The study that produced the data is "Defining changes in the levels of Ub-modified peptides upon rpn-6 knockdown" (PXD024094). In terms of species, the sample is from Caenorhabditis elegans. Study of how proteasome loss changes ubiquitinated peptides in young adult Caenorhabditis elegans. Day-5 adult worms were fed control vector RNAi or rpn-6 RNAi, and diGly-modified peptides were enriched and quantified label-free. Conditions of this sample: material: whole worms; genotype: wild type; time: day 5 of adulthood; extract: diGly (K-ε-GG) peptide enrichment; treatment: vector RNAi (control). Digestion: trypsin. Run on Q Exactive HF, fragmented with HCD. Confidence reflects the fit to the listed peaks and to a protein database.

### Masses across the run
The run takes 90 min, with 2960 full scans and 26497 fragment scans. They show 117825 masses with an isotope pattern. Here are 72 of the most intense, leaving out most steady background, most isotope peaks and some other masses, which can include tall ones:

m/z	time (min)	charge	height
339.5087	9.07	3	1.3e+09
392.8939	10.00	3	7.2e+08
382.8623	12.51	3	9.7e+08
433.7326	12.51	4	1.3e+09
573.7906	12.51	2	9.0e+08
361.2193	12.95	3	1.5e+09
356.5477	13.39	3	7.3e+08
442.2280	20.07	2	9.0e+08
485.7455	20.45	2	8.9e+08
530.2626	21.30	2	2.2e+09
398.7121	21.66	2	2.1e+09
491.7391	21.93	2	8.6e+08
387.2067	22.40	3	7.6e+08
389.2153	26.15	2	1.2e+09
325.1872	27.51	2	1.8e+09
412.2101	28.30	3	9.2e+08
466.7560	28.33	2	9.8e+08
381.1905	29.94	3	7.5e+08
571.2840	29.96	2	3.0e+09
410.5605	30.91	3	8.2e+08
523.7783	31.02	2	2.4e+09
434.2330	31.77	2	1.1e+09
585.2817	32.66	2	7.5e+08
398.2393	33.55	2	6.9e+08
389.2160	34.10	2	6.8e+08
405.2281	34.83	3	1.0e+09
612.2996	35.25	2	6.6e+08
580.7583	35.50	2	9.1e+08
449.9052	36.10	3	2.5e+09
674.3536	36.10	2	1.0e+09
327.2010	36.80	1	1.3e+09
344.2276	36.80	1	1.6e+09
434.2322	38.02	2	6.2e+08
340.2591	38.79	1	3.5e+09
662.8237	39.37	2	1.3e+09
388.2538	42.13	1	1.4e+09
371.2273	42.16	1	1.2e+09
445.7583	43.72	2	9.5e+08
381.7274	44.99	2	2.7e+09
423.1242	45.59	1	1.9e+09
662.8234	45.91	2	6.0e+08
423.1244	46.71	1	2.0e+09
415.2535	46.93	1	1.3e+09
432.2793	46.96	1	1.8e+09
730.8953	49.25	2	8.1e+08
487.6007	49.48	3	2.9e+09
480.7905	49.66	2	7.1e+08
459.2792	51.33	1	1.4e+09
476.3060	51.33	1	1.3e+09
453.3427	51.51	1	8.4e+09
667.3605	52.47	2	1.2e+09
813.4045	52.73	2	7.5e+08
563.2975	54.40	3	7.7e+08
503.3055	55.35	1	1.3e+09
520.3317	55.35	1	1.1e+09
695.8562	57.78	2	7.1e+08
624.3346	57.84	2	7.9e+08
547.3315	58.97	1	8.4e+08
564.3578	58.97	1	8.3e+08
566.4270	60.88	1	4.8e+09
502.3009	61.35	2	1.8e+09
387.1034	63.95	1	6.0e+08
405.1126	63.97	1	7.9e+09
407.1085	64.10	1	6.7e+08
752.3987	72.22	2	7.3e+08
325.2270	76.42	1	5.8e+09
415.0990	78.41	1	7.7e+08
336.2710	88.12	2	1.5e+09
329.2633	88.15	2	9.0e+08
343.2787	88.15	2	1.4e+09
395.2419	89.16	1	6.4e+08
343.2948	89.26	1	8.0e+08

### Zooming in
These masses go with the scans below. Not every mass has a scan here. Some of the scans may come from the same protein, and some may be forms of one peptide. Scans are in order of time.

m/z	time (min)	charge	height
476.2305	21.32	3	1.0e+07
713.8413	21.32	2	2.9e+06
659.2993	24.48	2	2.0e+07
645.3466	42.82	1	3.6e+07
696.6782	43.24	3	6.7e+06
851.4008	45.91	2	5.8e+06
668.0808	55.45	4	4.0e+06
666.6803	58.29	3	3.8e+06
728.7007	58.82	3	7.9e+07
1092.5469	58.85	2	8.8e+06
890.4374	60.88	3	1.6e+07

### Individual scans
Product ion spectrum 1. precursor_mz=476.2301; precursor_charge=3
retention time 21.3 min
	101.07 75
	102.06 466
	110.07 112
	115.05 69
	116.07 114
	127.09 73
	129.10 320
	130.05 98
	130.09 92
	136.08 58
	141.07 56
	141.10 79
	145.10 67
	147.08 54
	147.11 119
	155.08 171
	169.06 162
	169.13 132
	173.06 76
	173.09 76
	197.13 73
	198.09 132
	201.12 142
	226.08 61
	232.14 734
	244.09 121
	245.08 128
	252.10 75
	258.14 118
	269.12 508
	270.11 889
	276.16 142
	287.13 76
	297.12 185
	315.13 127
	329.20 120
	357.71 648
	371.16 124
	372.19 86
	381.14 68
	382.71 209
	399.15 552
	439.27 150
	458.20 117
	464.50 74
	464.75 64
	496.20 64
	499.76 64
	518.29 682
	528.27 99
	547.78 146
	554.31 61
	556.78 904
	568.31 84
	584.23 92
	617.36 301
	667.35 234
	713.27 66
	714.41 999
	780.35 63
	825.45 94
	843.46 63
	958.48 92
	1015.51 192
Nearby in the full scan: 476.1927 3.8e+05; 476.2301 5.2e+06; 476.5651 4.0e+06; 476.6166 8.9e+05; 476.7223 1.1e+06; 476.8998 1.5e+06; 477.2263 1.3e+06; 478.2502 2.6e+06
Candidate: EGGAPGDEPVK[+114.0429]EK 99%
Assignments:
	101.07 75 "unknown"
	102.06 466 "a1"
	110.07 112 "unknown"
	115.05 69 "internal GG"
	116.07 114 "unknown"
	127.09 73 "internal PG-CO"
	129.10 320 "y1-H2O"
	130.05 98 "unknown"
	130.09 92 "y1-NH3"
	136.08 58 "unknown"
	141.07 56 "unknown"
	141.10 79 "unknown"
	145.10 67 "unknown"
	147.08 54 "unknown"
	147.11 119 "y1"
	155.08 171 "internal PG"
	169.06 162 "b2-H2O"
	169.13 132 "internal PV-CO"
	173.06 76 "internal GD"
	173.09 76 "unknown"
	197.13 73 "internal PV"
	198.09 132 "unknown"
	201.12 142 "unknown"
	226.08 61 "b3-H2O"
	232.14 734 "unknown"
	244.09 121 "b3"
	245.08 128 "internal DE"
	252.10 75 "unknown"
	258.14 118 "y2-H2O"
	269.12 508 "unknown"
	270.11 889 "internal PGD"
	276.16 142 "y2"
	287.13 76 "a4"
	297.12 185 "b4-H2O"
	315.13 127 "b4"
	329.20 120 "unknown"
	357.71 648 "y5++"
	371.16 124 "unknown"
	372.19 86 "internal K[+114.0429]E"
	381.14 68 "unknown"
	382.71 209 "unknown"
	399.15 552 "internal PGDE"
	439.27 150 "internal PVK[+114.0429]"
	458.20 117 "unknown"
	464.50 74 "unknown"
	464.75 64 "unknown"
	496.20 64 "internal PGDEP"
	499.76 64 "unknown"
	518.29 682 "y3"
	528.27 99 "unknown"
	547.78 146 "y9-H2O++"
	554.31 61 "unknown"
	556.78 904 "y9++"
	568.31 84 "internal EPVK[+114.0429]"
	584.23 92 "b7"
	617.36 301 "y4"
	667.35 234 "unknown"
	713.27 66 "b8"
	714.41 999 "y5"
	780.35 63 "unknown"
	825.45 94 "y6-H2O"
	843.46 63 "y6"
	958.48 92 "y7"
	1015.51 192 "y8"

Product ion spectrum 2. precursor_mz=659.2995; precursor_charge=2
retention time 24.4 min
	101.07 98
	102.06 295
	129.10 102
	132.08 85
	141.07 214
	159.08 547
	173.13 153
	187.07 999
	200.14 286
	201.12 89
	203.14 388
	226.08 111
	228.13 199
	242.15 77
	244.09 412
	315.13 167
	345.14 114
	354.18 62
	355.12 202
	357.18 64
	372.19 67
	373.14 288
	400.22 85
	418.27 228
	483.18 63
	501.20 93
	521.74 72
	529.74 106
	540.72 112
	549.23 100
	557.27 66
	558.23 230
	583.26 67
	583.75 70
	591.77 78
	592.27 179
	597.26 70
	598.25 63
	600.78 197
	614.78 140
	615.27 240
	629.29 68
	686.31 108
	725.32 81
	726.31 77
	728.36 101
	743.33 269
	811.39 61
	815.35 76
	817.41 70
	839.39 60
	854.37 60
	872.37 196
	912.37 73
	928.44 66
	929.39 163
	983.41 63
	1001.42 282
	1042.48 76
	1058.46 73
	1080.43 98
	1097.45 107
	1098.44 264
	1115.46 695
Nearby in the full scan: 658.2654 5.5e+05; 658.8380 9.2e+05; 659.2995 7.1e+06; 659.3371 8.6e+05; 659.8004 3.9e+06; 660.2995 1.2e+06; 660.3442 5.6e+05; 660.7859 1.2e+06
Candidate: GEGEQK[+114.0429]EENIA 99%
Assignments:
	101.07 98 "Q immonium"
	102.06 295 "E immonium"
	129.10 102 "unknown"
	132.08 85 "unknown"
	141.07 214 "unknown"
	159.08 547 "a2"
	173.13 153 "unknown"
	187.07 999 "b2"
	200.14 286 "internal NI-CO"
	201.12 89 "unknown"
	203.14 388 "y2"
	226.08 111 "b3-H2O"
	228.13 199 "internal NI"
	242.15 77 "unknown"
	244.09 412 "b3"
	315.13 167 "internal GEQ"
	345.14 114 "a4"
	354.18 62 "internal K[+114.0429]E-H2O"
	355.12 202 "b4-H2O"
	357.18 64 "internal ENI"
	372.19 67 "internal K[+114.0429]E"
	373.14 288 "b4"
	400.22 85 "unknown"
	418.27 228 "unknown"
	483.18 63 "b5-H2O"
	501.20 93 "b5"
	521.74 72 "unknown"
	529.74 106 "unknown"
	540.72 112 "unknown"
	549.23 100 "b9-H2O++"
	557.27 66 "internal GEQK[+114.0429]"
	558.23 230 "b9++"
	583.26 67 "unknown"
	583.75 70 "unknown"
	591.77 78 "unknown"
	592.27 179 "unknown"
	597.26 70 "unknown"
	598.25 63 "unknown"
	600.78 197 "unknown"
	614.78 140 "b10++"
	615.27 240 "internal K[+114.0429]EEN"
	629.29 68 "internal EQK[+114.0429]E"
	686.31 108 "unknown"
	725.32 81 "b6-H2O"
	726.31 77 "b6-NH3"
	728.36 101 "unknown"
	743.33 269 "b6"
	811.39 61 "unknown"
	815.35 76 "unknown"
	817.41 70 "y6"
	839.39 60 "unknown"
	854.37 60 "b7-H2O"
	872.37 196 "b7"
	912.37 73 "unknown"
	928.44 66 "y7-NH3"
	929.39 163 "unknown"
	983.41 63 "b8-H2O"
	1001.42 282 "b8"
	1042.48 76 "unknown"
	1058.46 73 "unknown"
	1080.43 98 "unknown"
	1097.45 107 "b9-H2O"
	1098.44 264 "b9-NH3"
	1115.46 695 "b9"

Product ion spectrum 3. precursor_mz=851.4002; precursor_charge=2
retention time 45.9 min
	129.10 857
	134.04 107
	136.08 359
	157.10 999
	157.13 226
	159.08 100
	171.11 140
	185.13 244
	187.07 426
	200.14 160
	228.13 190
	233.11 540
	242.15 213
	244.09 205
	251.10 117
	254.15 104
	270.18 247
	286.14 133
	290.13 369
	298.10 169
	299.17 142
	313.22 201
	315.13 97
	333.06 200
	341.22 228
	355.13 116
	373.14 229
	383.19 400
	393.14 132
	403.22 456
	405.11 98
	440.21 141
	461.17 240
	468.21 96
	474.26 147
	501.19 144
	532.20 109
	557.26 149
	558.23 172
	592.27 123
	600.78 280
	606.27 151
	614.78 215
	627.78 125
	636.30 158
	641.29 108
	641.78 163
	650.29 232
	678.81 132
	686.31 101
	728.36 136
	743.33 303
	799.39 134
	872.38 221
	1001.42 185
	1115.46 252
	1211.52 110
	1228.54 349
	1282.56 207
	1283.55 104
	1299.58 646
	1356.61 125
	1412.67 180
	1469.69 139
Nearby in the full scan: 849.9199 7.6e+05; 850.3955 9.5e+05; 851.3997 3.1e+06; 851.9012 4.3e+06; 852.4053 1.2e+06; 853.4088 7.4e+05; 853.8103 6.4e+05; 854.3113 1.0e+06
Compared with scan 2, this peptide measures about 384.20 Da heavier. Recurring here: that scan's b4, b5, b6, b7, b8, b9, b9++ and b10++.
Candidate: GEGEQK[+114.0429]EENIAIGVD 99%
Assignments:
	129.10 857 "internal GV-CO"
	134.04 107 "y1"
	136.08 359 "unknown"
	157.10 999 "internal GV"
	157.13 226 "internal IA-CO"
	159.08 100 "a2"
	171.11 140 "internal IG"
	185.13 244 "internal IA"
	187.07 426 "b2"
	200.14 160 "internal NI-CO"
	228.13 190 "internal NI"
	233.11 540 "y2"
	242.15 213 "internal AIG"
	244.09 205 "b3"
	251.10 117 "unknown"
	254.15 104 "unknown"
	270.18 247 "internal IGV"
	286.14 133 "unknown"
	290.13 369 "y3"
	298.10 169 "unknown"
	299.17 142 "internal NIA"
	313.22 201 "unknown"
	315.13 97 "internal GEQ"
	333.06 200 "unknown"
	341.22 228 "internal AIGV"
	355.13 116 "b4-H2O"
	373.14 229 "b4"
	383.19 400 "unknown"
	393.14 132 "unknown"
	403.22 456 "y4"
	405.11 98 "unknown"
	440.21 141 "unknown"
	461.17 240 "unknown"
	468.21 96 "unknown"
	474.26 147 "y5"
	501.19 144 "b5"
	532.20 109 "unknown"
	557.26 149 "unknown"
	558.23 172 "b9++"
	592.27 123 "unknown"
	600.78 280 "unknown"
	606.27 151 "b10-NH3++"
	614.78 215 "b10++"
	627.78 125 "unknown"
	636.30 158 "unknown"
	641.29 108 "b11-H2O++"
	641.78 163 "b11-NH3++"
	650.29 232 "b11++"
	678.81 132 "unknown"
	686.31 101 "unknown"
	728.36 136 "unknown"
	743.33 303 "b6"
	799.39 134 "unknown"
	872.38 221 "b7"
	1001.42 185 "b8"
	1115.46 252 "b9"
	1211.52 110 "b10-NH3"
	1228.54 349 "b10"
	1282.56 207 "b11-NH3"
	1283.55 104 "unknown"
	1299.58 646 "b11"
	1356.61 125 "unknown"
	1412.67 180 "b12"
	1469.69 139 "b13"

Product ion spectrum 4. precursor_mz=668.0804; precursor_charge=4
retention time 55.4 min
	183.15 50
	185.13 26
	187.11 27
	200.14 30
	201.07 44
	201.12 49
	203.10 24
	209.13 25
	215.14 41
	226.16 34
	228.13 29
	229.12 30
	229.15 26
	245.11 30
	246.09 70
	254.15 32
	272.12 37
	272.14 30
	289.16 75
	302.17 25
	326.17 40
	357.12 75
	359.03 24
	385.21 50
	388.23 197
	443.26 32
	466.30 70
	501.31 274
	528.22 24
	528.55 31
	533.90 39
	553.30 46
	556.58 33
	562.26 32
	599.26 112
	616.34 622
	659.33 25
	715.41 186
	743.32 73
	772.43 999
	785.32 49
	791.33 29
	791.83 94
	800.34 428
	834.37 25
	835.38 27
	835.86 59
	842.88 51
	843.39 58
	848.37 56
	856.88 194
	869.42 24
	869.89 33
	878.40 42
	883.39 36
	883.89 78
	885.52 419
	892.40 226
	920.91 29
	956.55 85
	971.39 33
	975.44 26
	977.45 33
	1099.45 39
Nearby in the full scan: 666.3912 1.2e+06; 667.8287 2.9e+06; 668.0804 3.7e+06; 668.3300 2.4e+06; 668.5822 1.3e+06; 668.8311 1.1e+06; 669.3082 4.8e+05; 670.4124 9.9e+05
Candidate: C[+125.0477]QK[+114.0429]GEGEQKEENIAIGVDLVNR at M+1 99%
Assignments:
	183.15 50 "unknown"
	185.13 26 "internal IA"
	187.11 27 "unknown"
	200.14 30 "internal NI-CO"
	201.07 44 "a1"
	201.12 49 "internal DL-CO"
	203.10 24 "unknown"
	209.13 25 "unknown"
	215.14 41 "unknown"
	226.16 34 "unknown"
	228.13 29 "internal NI"
	229.12 30 "internal DL"
	229.15 26 "unknown"
	245.11 30 "unknown"
	246.09 70 "unknown"
	254.15 32 "unknown"
	272.12 37 "internal GVD"
	272.14 30 "y2-NH3"
	289.16 75 "y2"
	302.17 25 "unknown"
	326.17 40 "unknown"
	357.12 75 "b2"
	359.03 24 "unknown"
	385.21 50 "internal IGVD"
	388.23 197 "y3"
	443.26 32 "y8++"
	466.30 70 "unknown"
	501.31 274 "y4"
	528.22 24 "unknown"
	528.55 31 "unknown"
	533.90 39 "b12+++"
	553.30 46 "unknown"
	556.58 33 "unknown"
	562.26 32 "unknown"
	599.26 112 "b3"
	616.34 622 "y5"
	659.33 25 "unknown"
	715.41 186 "y6"
	743.32 73 "b11++"
	772.43 999 "y7"
	785.32 49 "b5"
	791.33 29 "b12-H2O++"
	791.83 94 "b12-NH3++"
	800.34 428 "b12++"
	834.37 25 "unknown"
	835.38 27 "unknown"
	835.86 59 "unknown"
	842.88 51 "unknown"
	843.39 58 "unknown"
	848.37 56 "b13-NH3++"
	856.88 194 "b13++"
	869.42 24 "unknown"
	869.89 33 "unknown"
	878.40 42 "unknown"
	883.39 36 "b14-H2O++"
	883.89 78 "b14-NH3++"
	885.52 419 "y8"
	892.40 226 "b14++"
	920.91 29 "unknown"
	956.55 85 "y9"
	971.39 33 "b7"
	975.44 26 "unknown"
	977.45 33 "b16++"
	1099.45 39 "b8"

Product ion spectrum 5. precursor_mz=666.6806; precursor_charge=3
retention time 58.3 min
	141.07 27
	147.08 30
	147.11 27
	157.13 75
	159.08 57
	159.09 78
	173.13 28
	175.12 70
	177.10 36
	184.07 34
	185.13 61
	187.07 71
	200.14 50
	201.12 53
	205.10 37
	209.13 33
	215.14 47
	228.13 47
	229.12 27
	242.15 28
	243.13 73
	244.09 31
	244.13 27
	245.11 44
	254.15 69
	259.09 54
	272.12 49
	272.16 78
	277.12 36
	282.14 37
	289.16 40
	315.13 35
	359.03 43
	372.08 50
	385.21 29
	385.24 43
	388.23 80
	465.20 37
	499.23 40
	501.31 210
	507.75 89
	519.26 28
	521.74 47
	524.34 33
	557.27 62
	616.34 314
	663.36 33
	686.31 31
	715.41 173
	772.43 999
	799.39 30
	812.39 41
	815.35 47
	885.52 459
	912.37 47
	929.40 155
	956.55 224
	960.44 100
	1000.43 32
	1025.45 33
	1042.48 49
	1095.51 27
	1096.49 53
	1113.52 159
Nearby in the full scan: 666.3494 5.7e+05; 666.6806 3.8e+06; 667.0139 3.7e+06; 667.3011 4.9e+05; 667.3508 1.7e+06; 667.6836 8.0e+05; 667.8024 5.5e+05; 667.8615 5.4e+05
Candidate: GEQK[+114.0429]EENIAIGVDLVNR 99%
Assignments:
	141.07 27 "unknown"
	147.08 30 "unknown"
	147.11 27 "unknown"
	157.13 75 "internal IA-CO"
	159.08 57 "a2"
	159.09 78 "unknown"
	173.13 28 "unknown"
	175.12 70 "y1"
	177.10 36 "unknown"
	184.07 34 "unknown"
	185.13 61 "internal IA"
	187.07 71 "b2"
	200.14 50 "internal NI-CO"
	201.12 53 "internal DL-CO"
	205.10 37 "unknown"
	209.13 33 "unknown"
	215.14 47 "unknown"
	228.13 47 "internal NI"
	229.12 27 "internal DL"
	242.15 28 "internal AIG"
	243.13 73 "unknown"
	244.09 31 "internal EN"
	244.13 27 "unknown"
	245.11 44 "unknown"
	254.15 69 "unknown"
	259.09 54 "internal EE"
	272.12 49 "internal GVD"
	272.16 78 "unknown"
	277.12 36 "unknown"
	282.14 37 "unknown"
	289.16 40 "y2"
	315.13 35 "b3"
	359.03 43 "unknown"
	372.08 50 "unknown"
	385.21 29 "internal IGVD"
	385.24 43 "unknown"
	388.23 80 "y3"
	465.20 37 "b7++"
	499.23 40 "unknown"
	501.31 210 "y4"
	507.75 89 "unknown"
	519.26 28 "unknown"
	521.74 47 "b8++"
	524.34 33 "unknown"
	557.27 62 "b4"
	616.34 314 "y5"
	663.36 33 "unknown"
	686.31 31 "b5"
	715.41 173 "y6"
	772.43 999 "y7"
	799.39 30 "unknown"
	812.39 41 "unknown"
	815.35 47 "b6"
	885.52 459 "y8"
	912.37 47 "b7-NH3"
	929.40 155 "b7"
	956.55 224 "y9"
	960.44 100 "unknown"
	1000.43 32 "unknown"
	1025.45 33 "b8-NH3"
	1042.48 49 "b8"
	1095.51 27 "b9-H2O"
	1096.49 53 "b9-NH3"
	1113.52 159 "b9"

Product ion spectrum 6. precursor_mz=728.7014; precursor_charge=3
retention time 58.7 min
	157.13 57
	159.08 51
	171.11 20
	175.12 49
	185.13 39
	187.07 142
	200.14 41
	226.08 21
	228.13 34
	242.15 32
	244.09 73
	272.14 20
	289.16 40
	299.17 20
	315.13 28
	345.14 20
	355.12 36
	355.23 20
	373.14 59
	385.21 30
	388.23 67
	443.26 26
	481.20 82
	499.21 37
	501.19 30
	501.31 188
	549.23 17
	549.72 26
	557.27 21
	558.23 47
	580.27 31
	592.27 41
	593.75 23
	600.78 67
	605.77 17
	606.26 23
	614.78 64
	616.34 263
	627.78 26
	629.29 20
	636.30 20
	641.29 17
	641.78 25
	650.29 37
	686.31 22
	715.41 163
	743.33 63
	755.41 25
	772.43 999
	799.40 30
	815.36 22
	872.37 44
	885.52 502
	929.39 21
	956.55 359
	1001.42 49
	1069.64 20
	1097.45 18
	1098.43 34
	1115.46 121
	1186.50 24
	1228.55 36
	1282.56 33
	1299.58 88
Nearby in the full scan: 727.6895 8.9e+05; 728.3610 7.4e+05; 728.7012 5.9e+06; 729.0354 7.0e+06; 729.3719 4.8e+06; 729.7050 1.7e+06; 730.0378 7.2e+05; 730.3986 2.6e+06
Relative to scan 5, this peptide measures about 186.06 Da heavier. Recurring here: that scan's y2, y3, y4, y5, y6, y7, y8 and y9. Shifted by that mass: that scan's b3 to 501.19 (b5 here), b4 to 743.33 (b6 here), b5 to 872.37 (b7 here), b6 to 1001.42 (b8 here), b7 to 1115.46 (b9 here).
Candidate: GEGEQK[+114.0429]EENIAIGVDLVNR 99%
Assignments:
	157.13 57 "internal IA-CO"
	159.08 51 "a2"
	171.11 20 "internal IG"
	175.12 49 "y1"
	185.13 39 "internal IA"
	187.07 142 "b2"
	200.14 41 "internal NI-CO"
	226.08 21 "b3-H2O"
	228.13 34 "internal NI"
	242.15 32 "internal AIG"
	244.09 73 "b3"
	272.14 20 "y2-NH3"
	289.16 40 "y2"
	299.17 20 "internal NIA"
	315.13 28 "internal GEQ"
	345.14 20 "a4"
	355.12 36 "b4-H2O"
	355.23 20 "internal IAIG"
	373.14 59 "b4"
	385.21 30 "internal IGVD"
	388.23 67 "y3"
	443.26 26 "y8++"
	481.20 82 "unknown"
	499.21 37 "unknown"
	501.19 30 "b5"
	501.31 188 "y4"
	549.23 17 "b9-H2O++"
	549.72 26 "b9-NH3++"
	557.27 21 "internal GEQK[+114.0429]"
	558.23 47 "b9++"
	580.27 31 "unknown"
	592.27 41 "unknown"
	593.75 23 "unknown"
	600.78 67 "unknown"
	605.77 17 "b10-H2O++"
	606.26 23 "b10-NH3++"
	614.78 64 "b10++"
	616.34 263 "y5"
	627.78 26 "unknown"
	629.29 20 "internal EQK[+114.0429]E"
	636.30 20 "unknown"
	641.29 17 "b11-H2O++"
	641.78 25 "b11-NH3++"
	650.29 37 "b11++"
	686.31 22 "unknown"
	715.41 163 "y6"
	743.33 63 "b6"
	755.41 25 "y7-NH3"
	772.43 999 "y7"
	799.40 30 "unknown"
	815.36 22 "unknown"
	872.37 44 "b7"
	885.52 502 "y8"
	929.39 21 "unknown"
	956.55 359 "y9"
	1001.42 49 "b8"
	1069.64 20 "y10"
	1097.45 18 "b9-H2O"
	1098.43 34 "b9-NH3"
	1115.46 121 "b9"
	1186.50 24 "unknown"
	1228.55 36 "b10"
	1282.56 33 "b11-NH3"
	1299.58 88 "b11"

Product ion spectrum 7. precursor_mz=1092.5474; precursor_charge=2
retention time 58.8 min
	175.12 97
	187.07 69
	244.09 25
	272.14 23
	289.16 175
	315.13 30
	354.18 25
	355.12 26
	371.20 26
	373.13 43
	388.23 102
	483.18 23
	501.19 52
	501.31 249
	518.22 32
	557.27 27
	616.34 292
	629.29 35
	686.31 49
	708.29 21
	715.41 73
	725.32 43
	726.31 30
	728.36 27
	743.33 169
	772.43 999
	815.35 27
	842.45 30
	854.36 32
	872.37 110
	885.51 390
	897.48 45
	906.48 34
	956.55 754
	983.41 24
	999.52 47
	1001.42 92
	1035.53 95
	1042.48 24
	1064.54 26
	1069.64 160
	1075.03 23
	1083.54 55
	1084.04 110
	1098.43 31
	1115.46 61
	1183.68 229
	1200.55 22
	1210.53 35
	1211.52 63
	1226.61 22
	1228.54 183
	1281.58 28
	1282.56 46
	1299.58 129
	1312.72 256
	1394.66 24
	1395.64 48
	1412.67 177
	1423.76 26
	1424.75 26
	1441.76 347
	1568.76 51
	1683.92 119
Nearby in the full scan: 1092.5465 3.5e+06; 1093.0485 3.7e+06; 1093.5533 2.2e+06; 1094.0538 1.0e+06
The same neutral mass as scan 6, at another charge and at about the same time. Shared peaks include that scan's y3, y4, y5, y6, y7, y8, y9 and y10.
Candidate: GEGEQK[+114.0429]EENIAIGVDLVNR 99%
Assignments:
	175.12 97 "y1"
	187.07 69 "b2"
	244.09 25 "b3"
	272.14 23 "y2-NH3"
	289.16 175 "y2"
	315.13 30 "internal GEQ"
	354.18 25 "unknown"
	355.12 26 "b4-H2O"
	371.20 26 "y3-NH3"
	373.13 43 "b4"
	388.23 102 "y3"
	483.18 23 "b5-H2O"
	501.19 52 "b5"
	501.31 249 "y4"
	518.22 32 "unknown"
	557.27 27 "internal GEQK[+114.0429]"
	616.34 292 "y5"
	629.29 35 "internal EQK[+114.0429]E"
	686.31 49 "unknown"
	708.29 21 "unknown"
	715.41 73 "y6"
	725.32 43 "b6-H2O"
	726.31 30 "b6-NH3"
	728.36 27 "unknown"
	743.33 169 "b6"
	772.43 999 "y7"
	815.35 27 "unknown"
	842.45 30 "y14++"
	854.36 32 "b7-H2O"
	872.37 110 "b7"
	885.51 390 "y8"
	897.48 45 "y15-H2O++"
	906.48 34 "y15++"
	956.55 754 "y9"
	983.41 24 "b8-H2O"
	999.52 47 "y17++"
	1001.42 92 "b8"
	1035.53 95 "unknown"
	1042.48 24 "unknown"
	1064.54 26 "unknown"
	1069.64 160 "y10"
	1075.03 23 "unknown"
	1083.54 55 "parent-H2O++"
	1084.04 110 "parent-NH3++"
	1098.43 31 "b9-NH3"
	1115.46 61 "b9"
	1183.68 229 "y11"
	1200.55 22 "a10"
	1210.53 35 "b10-H2O"
	1211.52 63 "b10-NH3"
	1226.61 22 "unknown"
	1228.54 183 "b10"
	1281.58 28 "b11-H2O"
	1282.56 46 "b11-NH3"
	1299.58 129 "b11"
	1312.72 256 "y12"
	1394.66 24 "b12-H2O"
	1395.64 48 "b12-NH3"
	1412.67 177 "b12"
	1423.76 26 "y13-H2O"
	1424.75 26 "y13-NH3"
	1441.76 347 "y13"
	1568.76 51 "b14"
	1683.92 119 "y14"

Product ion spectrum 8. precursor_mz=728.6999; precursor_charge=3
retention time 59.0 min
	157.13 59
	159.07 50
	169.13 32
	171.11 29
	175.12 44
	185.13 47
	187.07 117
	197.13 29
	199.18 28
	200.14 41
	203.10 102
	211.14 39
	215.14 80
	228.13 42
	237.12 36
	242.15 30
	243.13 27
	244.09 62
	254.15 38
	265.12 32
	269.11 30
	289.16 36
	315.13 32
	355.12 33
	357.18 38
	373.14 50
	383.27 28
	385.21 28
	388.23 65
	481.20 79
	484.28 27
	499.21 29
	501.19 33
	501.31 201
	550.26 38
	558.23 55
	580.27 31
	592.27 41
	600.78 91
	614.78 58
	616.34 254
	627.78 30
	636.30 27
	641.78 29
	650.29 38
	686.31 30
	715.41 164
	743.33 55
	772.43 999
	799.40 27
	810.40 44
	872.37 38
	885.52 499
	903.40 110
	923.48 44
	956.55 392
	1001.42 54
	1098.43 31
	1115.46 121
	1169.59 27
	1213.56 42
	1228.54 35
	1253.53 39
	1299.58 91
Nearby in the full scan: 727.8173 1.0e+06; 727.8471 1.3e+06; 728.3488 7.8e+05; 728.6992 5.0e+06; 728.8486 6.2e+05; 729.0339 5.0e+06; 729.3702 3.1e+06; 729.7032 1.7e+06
The same neutral mass as scan 7, at another charge and at about the same time. The peaks in common include scan 7's y2, y3, y4, y5, y6, y7, y8 and y9.
Candidate: GEGEQK[+114.0429]EENIAIGVDLVNR 99%
Assignments:
	157.13 59 "internal IA-CO"
	159.07 50 "a2"
	169.13 32 "unknown"
	171.11 29 "internal IG"
	175.12 44 "y1"
	185.13 47 "internal IA"
	187.07 117 "b2"
	197.13 29 "unknown"
	199.18 28 "unknown"
	200.14 41 "internal NI-CO"
	203.10 102 "unknown"
	211.14 39 "unknown"
	215.14 80 "unknown"
	228.13 42 "internal NI"
	237.12 36 "unknown"
	242.15 30 "internal AIG"
	243.13 27 "unknown"
	244.09 62 "b3"
	254.15 38 "unknown"
	265.12 32 "unknown"
	269.11 30 "unknown"
	289.16 36 "y2"
	315.13 32 "internal GEQ"
	355.12 33 "b4-H2O"
	357.18 38 "internal ENI"
	373.14 50 "b4"
	383.27 28 "unknown"
	385.21 28 "internal IGVD"
	388.23 65 "y3"
	481.20 79 "unknown"
	484.28 27 "unknown"
	499.21 29 "unknown"
	501.19 33 "unknown"
	501.31 201 "y4"
	550.26 38 "unknown"
	558.23 55 "b9++"
	580.27 31 "unknown"
	592.27 41 "unknown"
	600.78 91 "unknown"
	614.78 58 "b10++"
	616.34 254 "y5"
	627.78 30 "unknown"
	636.30 27 "unknown"
	641.78 29 "b11-NH3++"
	650.29 38 "b11++"
	686.31 30 "unknown"
	715.41 164 "y6"
	743.33 55 "b6"
	772.43 999 "y7"
	799.40 27 "unknown"
	810.40 44 "unknown"
	872.37 38 "b7"
	885.52 499 "y8"
	903.40 110 "unknown"
	923.48 44 "unknown"
	956.55 392 "y9"
	1001.42 54 "b8"
	1098.43 31 "b9-NH3"
	1115.46 121 "b9"
	1169.59 27 "unknown"
	1213.56 42 "unknown"
	1228.54 35 "b10"
	1253.53 39 "unknown"
	1299.58 91 "b11"

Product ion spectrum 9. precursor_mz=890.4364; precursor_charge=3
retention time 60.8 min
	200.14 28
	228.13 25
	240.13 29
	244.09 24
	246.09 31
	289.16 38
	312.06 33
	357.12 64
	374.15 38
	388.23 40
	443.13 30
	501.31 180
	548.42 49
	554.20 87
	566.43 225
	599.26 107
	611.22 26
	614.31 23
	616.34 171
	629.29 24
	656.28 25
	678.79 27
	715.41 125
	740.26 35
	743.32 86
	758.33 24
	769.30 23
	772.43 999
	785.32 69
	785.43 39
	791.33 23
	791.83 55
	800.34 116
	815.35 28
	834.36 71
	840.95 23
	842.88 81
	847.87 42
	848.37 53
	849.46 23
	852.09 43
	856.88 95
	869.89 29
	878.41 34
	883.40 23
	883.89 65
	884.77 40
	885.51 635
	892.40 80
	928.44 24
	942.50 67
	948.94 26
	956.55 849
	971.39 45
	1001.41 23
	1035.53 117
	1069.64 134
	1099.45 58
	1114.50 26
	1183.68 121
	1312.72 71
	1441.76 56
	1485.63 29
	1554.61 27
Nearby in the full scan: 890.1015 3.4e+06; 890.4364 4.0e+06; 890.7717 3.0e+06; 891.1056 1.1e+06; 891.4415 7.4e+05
Candidate: C[+125.0477]QK[+114.0429]GEGEQKEENIAIGVDLVNR at M+1 99%
Assignments:
	200.14 28 "internal NI-CO"
	228.13 25 "internal NI"
	240.13 29 "unknown"
	244.09 24 "internal EN"
	246.09 31 "unknown"
	289.16 38 "y2"
	312.06 33 "unknown"
	357.12 64 "b2"
	374.15 38 "unknown"
	388.23 40 "y3"
	443.13 30 "unknown"
	501.31 180 "y4"
	548.42 49 "unknown"
	554.20 87 "unknown"
	566.43 225 "unknown"
	599.26 107 "b3"
	611.22 26 "unknown"
	614.31 23 "unknown"
	616.34 171 "y5"
	629.29 24 "unknown"
	656.28 25 "b4"
	678.79 27 "b10++"
	715.41 125 "y6"
	740.26 35 "unknown"
	743.32 86 "b11++"
	758.33 24 "unknown"
	769.30 23 "unknown"
	772.43 999 "y7"
	785.32 69 "b5"
	785.43 39 "y14++"
	791.33 23 "b12-H2O++"
	791.83 55 "b12-NH3++"
	800.34 116 "b12++"
	815.35 28 "unknown"
	834.36 71 "unknown"
	840.95 23 "y15-NH3++"
	842.88 81 "unknown"
	847.87 42 "b13-H2O++"
	848.37 53 "b13-NH3++"
	849.46 23 "y15++"
	852.09 43 "unknown"
	856.88 95 "b13++"
	869.89 29 "unknown"
	878.41 34 "unknown"
	883.40 23 "b14-H2O++"
	883.89 65 "b14-NH3++"
	884.77 40 "unknown"
	885.51 635 "y8"
	892.40 80 "b14++"
	928.44 24 "unknown"
	942.50 67 "y17++"
	948.94 26 "b15++"
	956.55 849 "y9"
	971.39 45 "b7"
	1001.41 23 "unknown"
	1035.53 117 "y19++"
	1069.64 134 "y10"
	1099.45 58 "b8"
	1114.50 26 "unknown"
	1183.68 121 "y11"
	1312.72 71 "y12"
	1441.76 56 "y13"
	1485.63 29 "b11"
	1554.61 27 "unknown"

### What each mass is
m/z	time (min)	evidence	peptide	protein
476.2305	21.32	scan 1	EGGAPGDEPVK[+114.0429]EK	cav-1
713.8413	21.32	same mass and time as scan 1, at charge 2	EGGAPGDEPVK[+114.0429]EK	cav-1
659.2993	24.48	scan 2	GEGEQK[+114.0429]EENIA	cav-1
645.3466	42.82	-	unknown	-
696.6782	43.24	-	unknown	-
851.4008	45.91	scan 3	GEGEQK[+114.0429]EENIAIGVD	cav-1
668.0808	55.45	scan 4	C[+125.0477]QK[+114.0429]GEGEQKEENIAIGVDLVNR at M+1	cav-1
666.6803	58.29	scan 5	GEQK[+114.0429]EENIAIGVDLVNR	cav-1
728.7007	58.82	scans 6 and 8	GEGEQK[+114.0429]EENIAIGVDLVNR	cav-1
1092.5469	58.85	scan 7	GEGEQK[+114.0429]EENIAIGVDLVNR	cav-1
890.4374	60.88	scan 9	C[+125.0477]QK[+114.0429]GEGEQKEENIAIGVDLVNR at M+1	cav-1

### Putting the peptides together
- Scans 1, 2, 3, 4, 5, 6, 7, 8 and 9: 6 peptides of Caveolin-1 (cav-1, Q94051). These scans cover residues 62-74 and 84-105 of its 235 residues.